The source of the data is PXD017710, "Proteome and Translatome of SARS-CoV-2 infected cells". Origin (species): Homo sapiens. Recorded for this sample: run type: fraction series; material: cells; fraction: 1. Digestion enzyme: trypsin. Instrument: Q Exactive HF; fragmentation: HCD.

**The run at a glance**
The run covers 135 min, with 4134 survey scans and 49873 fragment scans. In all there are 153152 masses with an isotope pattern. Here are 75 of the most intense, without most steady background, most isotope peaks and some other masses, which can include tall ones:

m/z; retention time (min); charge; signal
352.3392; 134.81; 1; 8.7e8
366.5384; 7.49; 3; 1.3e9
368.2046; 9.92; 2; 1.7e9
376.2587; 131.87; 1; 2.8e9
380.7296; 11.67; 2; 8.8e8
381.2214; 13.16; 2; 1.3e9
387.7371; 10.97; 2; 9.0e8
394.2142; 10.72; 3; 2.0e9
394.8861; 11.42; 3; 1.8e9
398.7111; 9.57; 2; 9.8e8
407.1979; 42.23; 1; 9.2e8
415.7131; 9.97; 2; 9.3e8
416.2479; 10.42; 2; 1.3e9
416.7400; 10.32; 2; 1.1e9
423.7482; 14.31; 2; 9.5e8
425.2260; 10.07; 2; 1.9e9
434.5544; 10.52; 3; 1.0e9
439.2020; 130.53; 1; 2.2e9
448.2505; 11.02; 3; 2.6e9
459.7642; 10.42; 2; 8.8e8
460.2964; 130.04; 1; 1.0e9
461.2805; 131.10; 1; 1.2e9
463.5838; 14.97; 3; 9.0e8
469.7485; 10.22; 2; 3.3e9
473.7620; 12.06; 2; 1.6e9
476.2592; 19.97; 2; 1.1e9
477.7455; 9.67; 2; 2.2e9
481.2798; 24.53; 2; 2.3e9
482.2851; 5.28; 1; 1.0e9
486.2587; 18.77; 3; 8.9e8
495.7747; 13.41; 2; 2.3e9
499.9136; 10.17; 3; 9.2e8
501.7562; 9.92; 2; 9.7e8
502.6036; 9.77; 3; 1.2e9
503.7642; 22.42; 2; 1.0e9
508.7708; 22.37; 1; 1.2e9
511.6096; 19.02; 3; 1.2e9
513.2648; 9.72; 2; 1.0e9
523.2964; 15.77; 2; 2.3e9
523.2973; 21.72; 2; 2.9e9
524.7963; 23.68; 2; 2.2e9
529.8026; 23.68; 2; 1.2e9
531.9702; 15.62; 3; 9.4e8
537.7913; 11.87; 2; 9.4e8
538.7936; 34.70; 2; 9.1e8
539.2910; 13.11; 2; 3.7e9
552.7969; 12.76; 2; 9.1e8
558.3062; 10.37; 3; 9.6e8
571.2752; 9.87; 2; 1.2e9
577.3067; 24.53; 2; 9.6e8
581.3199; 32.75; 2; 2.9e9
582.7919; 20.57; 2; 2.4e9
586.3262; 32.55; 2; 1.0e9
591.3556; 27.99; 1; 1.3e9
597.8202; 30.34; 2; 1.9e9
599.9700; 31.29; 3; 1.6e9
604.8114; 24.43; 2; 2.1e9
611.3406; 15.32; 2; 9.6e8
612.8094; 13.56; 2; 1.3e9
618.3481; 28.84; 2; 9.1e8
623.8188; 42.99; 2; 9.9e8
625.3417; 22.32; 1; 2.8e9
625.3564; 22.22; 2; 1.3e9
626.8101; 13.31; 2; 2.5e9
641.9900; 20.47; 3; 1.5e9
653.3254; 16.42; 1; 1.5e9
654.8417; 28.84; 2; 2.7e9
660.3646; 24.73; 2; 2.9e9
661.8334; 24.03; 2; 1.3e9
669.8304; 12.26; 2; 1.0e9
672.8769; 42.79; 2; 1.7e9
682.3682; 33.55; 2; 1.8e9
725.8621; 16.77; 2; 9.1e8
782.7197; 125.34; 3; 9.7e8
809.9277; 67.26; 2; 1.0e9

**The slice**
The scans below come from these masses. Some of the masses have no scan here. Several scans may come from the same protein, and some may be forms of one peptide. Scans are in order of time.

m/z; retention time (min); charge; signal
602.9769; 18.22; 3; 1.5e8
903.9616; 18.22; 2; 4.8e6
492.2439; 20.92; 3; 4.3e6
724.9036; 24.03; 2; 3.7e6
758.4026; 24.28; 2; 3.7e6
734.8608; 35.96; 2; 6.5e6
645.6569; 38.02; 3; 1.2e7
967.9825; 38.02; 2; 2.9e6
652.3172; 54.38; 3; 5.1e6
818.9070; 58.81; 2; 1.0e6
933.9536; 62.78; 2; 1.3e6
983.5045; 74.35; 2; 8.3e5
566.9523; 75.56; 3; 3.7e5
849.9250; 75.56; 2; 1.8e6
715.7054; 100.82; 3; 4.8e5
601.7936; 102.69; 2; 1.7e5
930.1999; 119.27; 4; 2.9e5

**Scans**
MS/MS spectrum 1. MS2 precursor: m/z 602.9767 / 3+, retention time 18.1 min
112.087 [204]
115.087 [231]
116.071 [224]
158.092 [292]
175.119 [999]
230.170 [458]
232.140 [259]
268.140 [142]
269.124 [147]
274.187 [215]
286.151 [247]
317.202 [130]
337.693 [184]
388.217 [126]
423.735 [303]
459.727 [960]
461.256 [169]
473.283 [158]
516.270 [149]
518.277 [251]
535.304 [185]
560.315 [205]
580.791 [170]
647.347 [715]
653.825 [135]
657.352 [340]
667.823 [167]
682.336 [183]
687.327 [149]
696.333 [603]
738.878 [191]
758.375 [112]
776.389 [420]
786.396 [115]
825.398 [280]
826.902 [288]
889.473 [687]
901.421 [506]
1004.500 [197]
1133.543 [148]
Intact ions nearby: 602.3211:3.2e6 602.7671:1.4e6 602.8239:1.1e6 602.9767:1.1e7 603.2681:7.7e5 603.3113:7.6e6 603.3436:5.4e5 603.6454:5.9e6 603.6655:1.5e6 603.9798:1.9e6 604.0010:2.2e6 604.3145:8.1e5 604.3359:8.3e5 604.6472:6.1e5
Peak identities:
175.12 y1
473.28 y4
560.32 y5
647.35 y6
776.39 y7
889.47 y8
1004.50 y9
1133.54 y10
317.20 b1
461.26 b3
518.28 b4
337.69 b5^2
459.73 b7^2
516.27 b8^2
580.79 b9^2
667.82 b11^2
696.33 b12^2
158.09 y1-NH3
286.15 y2-NH3
758.38 y7-H2O
657.35 b5-NH3
786.40 b6-NH3
901.42 b7-NH3
687.33 b12-H2O^2
112.09 imm R-NH3
230.17 tag ion
Hits:
* (tmt)-SSGGREDLESSGLQR	0.99
Source protein: Jupiter microtubule associated homolog 1 (JPT1, Q9UK76)

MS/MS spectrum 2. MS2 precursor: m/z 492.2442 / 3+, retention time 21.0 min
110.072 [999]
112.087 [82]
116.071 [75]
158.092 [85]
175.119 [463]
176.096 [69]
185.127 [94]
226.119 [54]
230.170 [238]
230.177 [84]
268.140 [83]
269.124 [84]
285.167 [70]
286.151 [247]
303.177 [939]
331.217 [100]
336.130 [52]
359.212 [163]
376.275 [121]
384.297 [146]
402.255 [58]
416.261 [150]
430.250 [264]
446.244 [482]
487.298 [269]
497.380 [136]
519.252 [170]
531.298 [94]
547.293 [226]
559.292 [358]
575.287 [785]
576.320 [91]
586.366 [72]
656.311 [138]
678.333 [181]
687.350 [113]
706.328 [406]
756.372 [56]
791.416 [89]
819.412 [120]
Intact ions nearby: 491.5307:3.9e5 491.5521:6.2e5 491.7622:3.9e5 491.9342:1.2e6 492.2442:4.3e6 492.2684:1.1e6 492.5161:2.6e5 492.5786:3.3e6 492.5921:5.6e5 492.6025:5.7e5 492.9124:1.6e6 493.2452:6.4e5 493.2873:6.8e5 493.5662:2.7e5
Peak identities:
175.12 y1
303.18 y2
519.25 y4
656.31 y5
331.22 b1
446.24 b2
575.29 b3
706.33 b4
819.41 b5
158.09 y1-NH3
285.17 y2-H2O
286.15 y2-NH3
547.29 a3
678.33 a4
791.42 a5
110.07 imm H
112.09 imm R-NH3
230.17 tag ion
Hits:
* (tmt)-TDEMLHTDQR	0.99
Source protein: AT-rich interactive domain-containing protein 1A (ARID1A, O14497)

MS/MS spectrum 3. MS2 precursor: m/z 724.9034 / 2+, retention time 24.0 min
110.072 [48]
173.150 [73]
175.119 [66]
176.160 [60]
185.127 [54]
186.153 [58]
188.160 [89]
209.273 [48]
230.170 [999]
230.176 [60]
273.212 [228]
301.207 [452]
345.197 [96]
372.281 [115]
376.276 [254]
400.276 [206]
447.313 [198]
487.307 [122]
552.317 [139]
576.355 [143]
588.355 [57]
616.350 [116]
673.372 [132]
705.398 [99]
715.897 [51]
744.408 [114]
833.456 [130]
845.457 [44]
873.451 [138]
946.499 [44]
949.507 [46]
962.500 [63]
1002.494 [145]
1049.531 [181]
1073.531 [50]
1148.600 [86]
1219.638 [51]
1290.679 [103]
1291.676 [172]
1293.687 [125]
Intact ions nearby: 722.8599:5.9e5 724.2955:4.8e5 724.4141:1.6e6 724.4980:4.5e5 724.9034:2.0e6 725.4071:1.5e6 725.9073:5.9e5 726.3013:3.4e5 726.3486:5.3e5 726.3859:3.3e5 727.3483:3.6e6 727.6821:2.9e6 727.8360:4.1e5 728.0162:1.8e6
Peak identities:
376.28 y1
447.31 y2
576.36 y3
705.40 y4
833.46 y6
962.50 y7
1049.53 y8
1148.60 y9
301.21 b1
400.28 b2
487.31 b3
616.35 b4
673.37 b5
744.41 b6
873.45 b7
1002.49 b8
1073.53 b9
273.21 a1
372.28 a2
588.36 a4
845.46 a7
715.90 prec-H2O^2
230.17 tag ion
Hits:
* (tmt)-AVSEGAEEAK(tmt)	0.99
Source protein: Uncharacterized protein KIAA1671 (KIAA1671, Q9BY89)

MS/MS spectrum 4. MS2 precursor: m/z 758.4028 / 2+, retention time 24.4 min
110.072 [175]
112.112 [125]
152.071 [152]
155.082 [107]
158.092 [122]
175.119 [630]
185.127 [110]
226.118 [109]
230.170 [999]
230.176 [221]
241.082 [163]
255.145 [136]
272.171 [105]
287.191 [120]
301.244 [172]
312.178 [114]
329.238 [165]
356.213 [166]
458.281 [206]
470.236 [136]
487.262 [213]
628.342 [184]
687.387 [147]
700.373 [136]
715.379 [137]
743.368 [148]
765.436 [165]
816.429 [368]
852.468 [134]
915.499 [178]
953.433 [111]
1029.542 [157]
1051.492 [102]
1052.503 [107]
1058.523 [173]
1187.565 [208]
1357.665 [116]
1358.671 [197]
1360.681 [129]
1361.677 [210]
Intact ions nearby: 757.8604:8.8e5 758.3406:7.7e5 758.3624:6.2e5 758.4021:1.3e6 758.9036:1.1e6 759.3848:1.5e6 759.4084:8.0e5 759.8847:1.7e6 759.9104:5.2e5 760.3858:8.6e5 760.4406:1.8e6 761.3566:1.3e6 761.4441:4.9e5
Peak identities:
175.12 y1
487.26 y5
700.37 y7
1058.52 y10
1187.57 y11
329.24 b1
458.28 b2
687.39 b4
816.43 b5
915.50 b6
1029.54 b7
158.09 y1-NH3
470.24 y5-NH3
301.24 a1
226.12 internal PGA
230.17 tag ion
Hits:
* (tmt)-VETQEVNPGASR	0.99
Source protein: Uncharacterized protein KIAA1671 (KIAA1671, Q9BY89)

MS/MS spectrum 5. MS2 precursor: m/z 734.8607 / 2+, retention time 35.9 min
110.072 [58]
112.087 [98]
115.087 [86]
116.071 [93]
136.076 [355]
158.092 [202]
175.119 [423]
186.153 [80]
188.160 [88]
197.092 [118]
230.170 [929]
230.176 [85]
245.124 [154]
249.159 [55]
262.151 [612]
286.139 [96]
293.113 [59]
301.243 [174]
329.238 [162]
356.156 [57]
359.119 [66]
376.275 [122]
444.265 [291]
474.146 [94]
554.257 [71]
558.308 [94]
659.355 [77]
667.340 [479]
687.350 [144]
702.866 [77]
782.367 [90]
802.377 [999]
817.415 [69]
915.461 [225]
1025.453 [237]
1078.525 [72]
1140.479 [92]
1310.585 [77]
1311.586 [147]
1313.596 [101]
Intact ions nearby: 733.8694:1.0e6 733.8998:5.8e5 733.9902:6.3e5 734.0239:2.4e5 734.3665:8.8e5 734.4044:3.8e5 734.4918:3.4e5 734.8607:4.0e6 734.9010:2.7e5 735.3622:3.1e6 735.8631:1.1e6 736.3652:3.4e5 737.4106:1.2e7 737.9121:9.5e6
Peak identities:
175.12 y1
262.15 y2
554.26 y4
667.34 y5
782.37 y6
1025.45 y8
1140.48 y9
329.24 b1
444.27 b2
558.31 b3
687.35 b4
802.38 b5
915.46 b6
1078.53 b7
158.09 y1-NH3
245.12 y2-NH3
301.24 a1
659.36 a4
293.11 internal YE
359.12 internal DNE
474.15 internal DNED
112.09 imm R-NH3
136.08 imm Y
230.17 tag ion
Hits:
* (tmt)-VDNEDIYESR	0.99
Source protein: Tyrosine-protein kinase FRK (FRK, P42685)

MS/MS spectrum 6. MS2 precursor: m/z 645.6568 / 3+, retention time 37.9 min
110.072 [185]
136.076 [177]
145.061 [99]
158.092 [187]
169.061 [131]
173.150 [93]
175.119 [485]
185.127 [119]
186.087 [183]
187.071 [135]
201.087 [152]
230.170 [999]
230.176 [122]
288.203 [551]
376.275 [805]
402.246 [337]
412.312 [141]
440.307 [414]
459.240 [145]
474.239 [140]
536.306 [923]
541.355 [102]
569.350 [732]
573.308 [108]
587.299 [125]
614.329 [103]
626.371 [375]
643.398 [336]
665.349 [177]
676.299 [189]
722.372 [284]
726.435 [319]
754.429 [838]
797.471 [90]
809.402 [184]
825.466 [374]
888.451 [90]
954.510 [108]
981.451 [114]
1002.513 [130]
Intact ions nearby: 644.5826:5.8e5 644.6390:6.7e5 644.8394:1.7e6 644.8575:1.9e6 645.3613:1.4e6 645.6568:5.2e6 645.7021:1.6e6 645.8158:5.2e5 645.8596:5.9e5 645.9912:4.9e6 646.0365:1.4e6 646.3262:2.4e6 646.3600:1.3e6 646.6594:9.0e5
Peak identities:
376.28 y1
536.31 y2
665.35 y3
722.37 y4
809.40 y5
981.45 y7
440.31 b2
569.35 b3
626.37 b4
754.43 b5
825.47 b6
954.51 b7
412.31 a2
541.36 a3
726.44 a5
797.47 a6
145.06 internal SG
158.09 internal GQ-CO
169.06 internal EG-H2O
186.09 internal GQ
187.07 internal EG
201.09 internal AE
230.17 tag ion
Hits:
* (tmt)-PLEGQAEGDSGEC(cam)K(tmt)	0.99
Source protein: Nuclear pore complex protein Nup50 (NUP50, Q9UKX7)

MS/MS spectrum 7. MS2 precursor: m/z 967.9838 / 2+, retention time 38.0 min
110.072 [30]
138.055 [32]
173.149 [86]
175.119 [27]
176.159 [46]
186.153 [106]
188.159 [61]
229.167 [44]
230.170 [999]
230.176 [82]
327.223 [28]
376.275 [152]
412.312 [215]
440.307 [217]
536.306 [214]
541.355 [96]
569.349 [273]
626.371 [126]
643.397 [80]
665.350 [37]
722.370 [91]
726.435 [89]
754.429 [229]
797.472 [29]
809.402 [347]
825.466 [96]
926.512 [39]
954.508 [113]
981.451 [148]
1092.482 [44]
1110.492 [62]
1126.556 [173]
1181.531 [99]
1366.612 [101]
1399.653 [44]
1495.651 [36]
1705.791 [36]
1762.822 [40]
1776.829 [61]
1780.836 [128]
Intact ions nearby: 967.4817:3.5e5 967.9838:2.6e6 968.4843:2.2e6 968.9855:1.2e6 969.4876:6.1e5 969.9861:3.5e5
Same neutral mass as scan 6, in a different charge state and at about the same time. Shared peaks include that scan's b6, b7, y1, y2, y3, y4, y5 and y7.
Peak identities:
376.28 y1
536.31 y2
665.35 y3
722.37 y4
809.40 y5
981.45 y7
1110.49 y8
1181.53 y9
1366.61 y11
1495.65 y12
327.22 b1
440.31 b2
569.35 b3
626.37 b4
754.43 b5
825.47 b6
954.51 b7
1126.56 b9
1399.65 b12
1092.48 y8-H2O
412.31 a2
541.36 a3
726.44 a5
797.47 a6
926.51 a7
230.17 tag ion
Hits:
* (tmt)-PLEGQAEGDSGEC(cam)K(tmt)	0.99
Source protein: Nuclear pore complex protein Nup50 (NUP50, Q9UKX7)

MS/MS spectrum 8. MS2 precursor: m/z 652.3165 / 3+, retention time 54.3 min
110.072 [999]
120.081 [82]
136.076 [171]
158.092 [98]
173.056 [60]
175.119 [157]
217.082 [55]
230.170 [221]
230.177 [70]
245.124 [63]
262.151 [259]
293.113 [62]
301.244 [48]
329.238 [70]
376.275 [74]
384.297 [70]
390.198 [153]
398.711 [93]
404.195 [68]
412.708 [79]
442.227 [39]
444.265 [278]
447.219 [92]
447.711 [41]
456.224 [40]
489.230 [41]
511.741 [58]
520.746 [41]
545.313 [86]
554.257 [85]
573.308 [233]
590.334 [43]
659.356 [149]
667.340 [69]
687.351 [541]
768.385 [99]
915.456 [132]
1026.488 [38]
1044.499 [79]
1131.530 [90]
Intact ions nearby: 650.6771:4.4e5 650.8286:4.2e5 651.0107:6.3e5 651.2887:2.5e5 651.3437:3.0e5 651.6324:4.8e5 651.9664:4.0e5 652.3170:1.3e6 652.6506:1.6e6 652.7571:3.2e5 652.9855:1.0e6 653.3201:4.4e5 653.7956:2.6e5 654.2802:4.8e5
Peak identities:
175.12 y1
262.15 y2
554.26 y4
667.34 y5
768.39 y6
915.46 y7
1044.50 y8
1131.53 y9
329.24 b1
444.27 b2
573.31 b3
687.35 b4
412.71 b5^2
456.22 b6^2
520.75 b7^2
158.09 y1-NH3
245.12 y2-NH3
1026.49 y8-H2O
404.20 b5-NH3^2
447.22 b6-H2O^2
447.71 b6-NH3^2
511.74 b7-H2O^2
301.24 a1
545.31 a3
659.36 a4
217.08 internal SE
293.11 internal YE
110.07 imm H
120.08 imm F
136.08 imm Y
230.17 tag ion
Hits:
* (tmt)-VDENHSEFTLYESR	0.99
Source protein: AT-rich interactive domain-containing protein 1A (ARID1A, O14497)

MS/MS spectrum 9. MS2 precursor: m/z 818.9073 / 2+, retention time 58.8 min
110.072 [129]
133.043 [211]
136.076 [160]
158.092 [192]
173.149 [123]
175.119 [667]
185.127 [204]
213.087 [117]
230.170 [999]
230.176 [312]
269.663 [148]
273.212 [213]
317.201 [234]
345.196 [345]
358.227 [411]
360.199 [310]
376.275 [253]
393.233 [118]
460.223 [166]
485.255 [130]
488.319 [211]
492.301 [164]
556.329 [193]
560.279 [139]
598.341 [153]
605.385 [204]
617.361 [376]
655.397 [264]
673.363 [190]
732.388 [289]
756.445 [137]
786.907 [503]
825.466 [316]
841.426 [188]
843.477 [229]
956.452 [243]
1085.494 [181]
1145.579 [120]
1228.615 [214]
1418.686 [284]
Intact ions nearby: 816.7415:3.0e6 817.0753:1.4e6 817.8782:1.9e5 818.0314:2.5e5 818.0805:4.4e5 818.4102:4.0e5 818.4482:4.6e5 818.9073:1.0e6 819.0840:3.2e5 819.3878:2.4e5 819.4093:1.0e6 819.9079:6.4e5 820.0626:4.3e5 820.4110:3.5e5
Peak identities:
175.12 y1
488.32 y4
617.36 y5
732.39 y6
1145.58 y10
345.20 b1
158.09 y1-NH3
1228.62 y11-CH4SO
485.26 b3-CH4SO
598.34 b4-CH4SO
841.43 b6-CH4SO
956.45 b7-CH4SO
1085.49 b8-CH4SO
317.20 a1
786.91 prec-CH4SO^2
230.17 tag ion
Hits:
* (tmt)-DM(ox)GIQDDELSLR	0.99
Source protein: Ubiquitin-like protein 7 (UBL7, Q96S82)

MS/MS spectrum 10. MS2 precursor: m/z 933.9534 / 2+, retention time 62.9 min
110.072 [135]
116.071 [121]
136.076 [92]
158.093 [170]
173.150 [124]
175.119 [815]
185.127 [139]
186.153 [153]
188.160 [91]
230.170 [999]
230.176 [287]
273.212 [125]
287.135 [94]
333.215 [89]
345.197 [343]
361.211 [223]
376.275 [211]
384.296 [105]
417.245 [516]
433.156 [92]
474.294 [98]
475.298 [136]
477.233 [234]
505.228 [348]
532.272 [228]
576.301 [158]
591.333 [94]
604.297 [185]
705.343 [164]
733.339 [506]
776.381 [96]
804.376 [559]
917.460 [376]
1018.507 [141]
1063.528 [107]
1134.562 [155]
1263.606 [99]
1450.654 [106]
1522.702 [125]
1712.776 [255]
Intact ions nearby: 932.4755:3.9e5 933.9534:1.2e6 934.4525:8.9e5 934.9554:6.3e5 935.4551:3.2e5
Peak identities:
175.12 y1
417.25 y3
532.27 y4
1063.53 y9
1134.56 y10
1263.61 y11
1522.70 y13
345.20 b1
505.23 b2
604.30 b3
733.34 b4
804.38 b5
917.46 b6
1018.51 b7
1450.65 b11
158.09 y1-NH3
287.14 y2-NH3
477.23 a2
576.30 a3
705.34 a4
776.38 a5
185.13 internal AL
433.16 internal TSED
230.17 tag ion
Hits:
* (tmt)-DC(cam)VEALTTSEDIER	0.99
Source protein: Telomere length regulation protein TEL2 homolog (TELO2, Q9Y4R8)

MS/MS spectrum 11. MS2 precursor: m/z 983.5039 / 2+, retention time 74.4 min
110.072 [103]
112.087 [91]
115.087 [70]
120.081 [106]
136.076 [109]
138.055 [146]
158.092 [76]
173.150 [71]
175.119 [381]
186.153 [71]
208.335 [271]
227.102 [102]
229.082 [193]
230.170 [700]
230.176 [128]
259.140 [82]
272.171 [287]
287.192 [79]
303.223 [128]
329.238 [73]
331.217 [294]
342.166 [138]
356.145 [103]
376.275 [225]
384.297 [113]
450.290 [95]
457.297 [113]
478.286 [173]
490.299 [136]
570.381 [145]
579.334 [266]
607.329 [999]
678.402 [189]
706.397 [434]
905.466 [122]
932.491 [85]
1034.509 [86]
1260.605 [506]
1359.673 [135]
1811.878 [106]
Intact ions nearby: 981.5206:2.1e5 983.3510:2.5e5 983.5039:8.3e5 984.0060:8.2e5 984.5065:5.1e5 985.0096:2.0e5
Peak identities:
175.12 y1
490.30 y4
905.47 y8
1034.51 y9
1260.61 y11
1359.67 y12
331.22 b1
478.29 b2
607.33 b3
706.40 b4
932.49 b6
158.09 y1-NH3
259.14 y2-NH3
303.22 a1
450.29 a2
579.33 a3
678.40 a4
227.10 internal PE
356.15 internal PEE
112.09 imm R-NH3
120.08 imm F
230.17 tag ion
Hits:
* (tmt)-TFEVPEENTAETITR	0.99
Source protein: E3 SUMO-protein ligase ZBED1 (ZBED1, O96006)

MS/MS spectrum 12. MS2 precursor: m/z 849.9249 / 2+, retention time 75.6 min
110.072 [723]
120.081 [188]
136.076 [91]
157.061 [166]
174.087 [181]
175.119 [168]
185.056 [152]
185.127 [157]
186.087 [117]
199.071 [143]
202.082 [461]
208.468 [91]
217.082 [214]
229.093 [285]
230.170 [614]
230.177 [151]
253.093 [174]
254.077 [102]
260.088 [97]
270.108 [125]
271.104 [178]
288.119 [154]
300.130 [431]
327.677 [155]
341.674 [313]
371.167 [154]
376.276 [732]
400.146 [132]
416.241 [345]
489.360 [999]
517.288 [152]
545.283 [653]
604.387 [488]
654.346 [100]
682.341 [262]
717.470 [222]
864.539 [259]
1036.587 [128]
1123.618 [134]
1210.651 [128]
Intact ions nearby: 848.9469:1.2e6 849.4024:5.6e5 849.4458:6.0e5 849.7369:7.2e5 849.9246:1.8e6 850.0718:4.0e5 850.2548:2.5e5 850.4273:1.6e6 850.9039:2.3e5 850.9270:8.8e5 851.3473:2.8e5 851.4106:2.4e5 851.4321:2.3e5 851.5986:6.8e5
Peak identities:
376.28 y1
489.36 y2
604.39 y3
717.47 y4
864.54 y5
1036.59 y7
1123.62 y8
1210.65 y9
202.08 b2
185.06 b2-NH3
271.10 b3-H2O
400.15 b4-H2O
174.09 a2
199.07 internal SE-H2O
217.08 internal SE
260.09 internal SGD
270.11 internal SEA-H2O
288.12 internal SEA
120.08 imm F
230.17 tag ion
Hits:
* NSSEASSGDFLDLK(tmt)	0.99
Source protein: Jupiter microtubule associated homolog 1 (JPT1, Q9UK76)

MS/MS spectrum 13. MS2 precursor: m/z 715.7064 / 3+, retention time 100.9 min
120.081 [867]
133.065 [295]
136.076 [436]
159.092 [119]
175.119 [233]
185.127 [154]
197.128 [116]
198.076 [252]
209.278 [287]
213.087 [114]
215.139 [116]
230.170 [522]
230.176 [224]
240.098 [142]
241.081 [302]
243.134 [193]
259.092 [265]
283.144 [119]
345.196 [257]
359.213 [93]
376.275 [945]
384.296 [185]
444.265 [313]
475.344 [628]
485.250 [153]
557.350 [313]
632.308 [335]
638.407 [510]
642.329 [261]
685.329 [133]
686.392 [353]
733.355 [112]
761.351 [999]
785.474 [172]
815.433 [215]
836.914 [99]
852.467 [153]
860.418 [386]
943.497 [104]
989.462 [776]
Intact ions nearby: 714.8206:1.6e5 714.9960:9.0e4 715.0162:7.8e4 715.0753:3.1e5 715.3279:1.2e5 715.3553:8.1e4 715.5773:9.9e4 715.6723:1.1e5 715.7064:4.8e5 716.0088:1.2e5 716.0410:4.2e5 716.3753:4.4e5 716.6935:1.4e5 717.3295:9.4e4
Peak identities:
376.28 y1
475.34 y2
638.41 y3
785.47 y4
359.21 b1
632.31 b4
761.35 b5
860.42 b6
989.46 b7
485.25 b3-H2O
733.36 a5
215.14 internal EI-CO
241.08 internal EE-H2O
243.13 internal EI
259.09 internal EE
120.08 imm F
136.08 imm Y
230.17 tag ion
Hits:
* (tmt)-ESGEEVEIEEFYVK(tmt)	0.99
Source protein: Chromodomain-helicase-DNA-binding protein 7 (CHD7, Q9P2D1)

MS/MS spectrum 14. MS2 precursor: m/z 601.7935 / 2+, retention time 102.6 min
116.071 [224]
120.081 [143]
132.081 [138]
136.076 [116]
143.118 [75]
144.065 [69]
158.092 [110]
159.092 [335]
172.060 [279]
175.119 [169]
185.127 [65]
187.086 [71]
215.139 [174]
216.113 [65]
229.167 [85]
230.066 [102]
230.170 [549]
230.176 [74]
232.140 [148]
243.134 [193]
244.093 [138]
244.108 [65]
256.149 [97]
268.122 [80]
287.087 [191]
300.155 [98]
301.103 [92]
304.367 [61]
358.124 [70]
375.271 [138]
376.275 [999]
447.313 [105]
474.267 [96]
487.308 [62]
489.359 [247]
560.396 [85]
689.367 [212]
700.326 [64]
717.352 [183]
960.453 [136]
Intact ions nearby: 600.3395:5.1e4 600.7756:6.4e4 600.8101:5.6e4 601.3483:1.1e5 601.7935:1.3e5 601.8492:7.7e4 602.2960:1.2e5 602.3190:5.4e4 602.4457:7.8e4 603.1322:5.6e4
Peak identities:
175.12 y1
689.37 y5
172.06 b1
158.09 y1-NH3
144.07 a1
159.09 imm W
Hits:
* (ac)-EIDNQTWVR	0.40
Source protein: Olfactory receptor 2F2 (OR2F2, O95006), if the peptide is right

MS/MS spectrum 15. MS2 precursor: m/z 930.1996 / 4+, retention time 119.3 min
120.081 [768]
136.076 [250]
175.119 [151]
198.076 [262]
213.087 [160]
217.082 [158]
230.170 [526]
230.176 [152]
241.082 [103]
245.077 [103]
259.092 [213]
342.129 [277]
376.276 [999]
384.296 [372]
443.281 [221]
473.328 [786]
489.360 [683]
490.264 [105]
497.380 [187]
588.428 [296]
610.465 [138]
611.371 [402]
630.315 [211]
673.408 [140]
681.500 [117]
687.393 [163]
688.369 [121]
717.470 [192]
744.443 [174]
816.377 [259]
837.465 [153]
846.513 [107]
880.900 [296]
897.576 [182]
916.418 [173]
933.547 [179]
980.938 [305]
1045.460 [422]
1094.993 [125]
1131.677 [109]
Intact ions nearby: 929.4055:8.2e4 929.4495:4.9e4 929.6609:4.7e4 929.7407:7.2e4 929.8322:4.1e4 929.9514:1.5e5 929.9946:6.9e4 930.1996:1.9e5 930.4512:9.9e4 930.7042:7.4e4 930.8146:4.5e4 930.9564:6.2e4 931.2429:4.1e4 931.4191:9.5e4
Peak identities:
376.28 y1
489.36 y2
588.43 y3
717.47 y4
846.51 y5
933.55 y6
688.37 b4
630.32 b8^2
816.38 b11^2
880.90 b12^2
916.42 b13^2
980.94 b14^2
1045.46 b15^2
1094.99 b16^2
217.08 internal TD
241.08 internal EE-H2O
245.08 internal ED
259.09 internal EE
120.08 imm F
230.17 tag ion
Hits:
* (tmt)-ELTDRNWDQEDEAEEVGTFSMASEEVLK(tmt) isolated at M+2	0.99
Source protein: Nuclear pore complex protein Nup50 (NUP50, Q9UKX7)

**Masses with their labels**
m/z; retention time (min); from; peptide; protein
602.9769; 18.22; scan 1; (tmt)-SSGGREDLESSGLQR; JPT1
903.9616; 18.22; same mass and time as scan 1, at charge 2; (tmt)-SSGGREDLESSGLQR; JPT1
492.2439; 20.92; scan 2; (tmt)-TDEMLHTDQR; ARID1A
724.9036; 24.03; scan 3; (tmt)-AVSEGAEEAK(tmt); KIAA1671
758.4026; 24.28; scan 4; (tmt)-VETQEVNPGASR; KIAA1671
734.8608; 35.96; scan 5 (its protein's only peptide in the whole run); (tmt)-VDNEDIYESR; FRK (rests on one peptide)
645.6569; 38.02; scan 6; (tmt)-PLEGQAEGDSGEC(cam)K(tmt); NUP50
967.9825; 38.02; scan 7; (tmt)-PLEGQAEGDSGEC(cam)K(tmt); NUP50
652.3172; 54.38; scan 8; (tmt)-VDENHSEFTLYESR; ARID1A
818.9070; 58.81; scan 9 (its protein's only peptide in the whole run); (tmt)-DM(ox)GIQDDELSLR; UBL7 (rests on one peptide)
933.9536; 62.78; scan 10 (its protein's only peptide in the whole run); (tmt)-DC(cam)VEALTTSEDIER; TELO2 (rests on one peptide)
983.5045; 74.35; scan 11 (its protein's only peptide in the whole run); (tmt)-TFEVPEENTAETITR; ZBED1 (rests on one peptide)
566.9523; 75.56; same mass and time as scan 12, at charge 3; NSSEASSGDFLDLK(tmt); JPT1
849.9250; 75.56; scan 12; NSSEASSGDFLDLK(tmt); JPT1
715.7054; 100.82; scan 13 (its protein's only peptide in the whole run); (tmt)-ESGEEVEIEEFYVK(tmt); CHD7 (rests on one peptide)
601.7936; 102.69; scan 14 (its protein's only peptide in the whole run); (ac)-EIDNQTWVR (only a guess); OR2F2, if the peptide is right (rests on one peptide)
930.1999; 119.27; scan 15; (tmt)-ELTDRNWDQEDEAEEVGTFSMASEEVLK(tmt) isolated at M+2; NUP50

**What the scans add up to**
- Scans 1 and 12: 2 peptides of Jupiter microtubule associated homolog 1 (JPT1, Q9UK76). These scans cover residues 70-84 and 86-99 of its 154 residues.
- Scans 2 and 8: 2 peptides of AT-rich interactive domain-containing protein 1A (ARID1A, O14497). These scans cover residues 1529-1538 and 2244-2257 of its 2285 residues.
- Scans 3 and 4: 2 peptides of Uncharacterized protein KIAA1671 (KIAA1671, Q9BY89). These scans cover residues 159-168 and 997-1008 of its 1806 residues.
- Scans 6, 7 and 15: 2 peptides of Nuclear pore complex protein Nup50 (NUP50, Q9UKX7). These scans cover residues 9-36 and 321-334 of its 468 residues.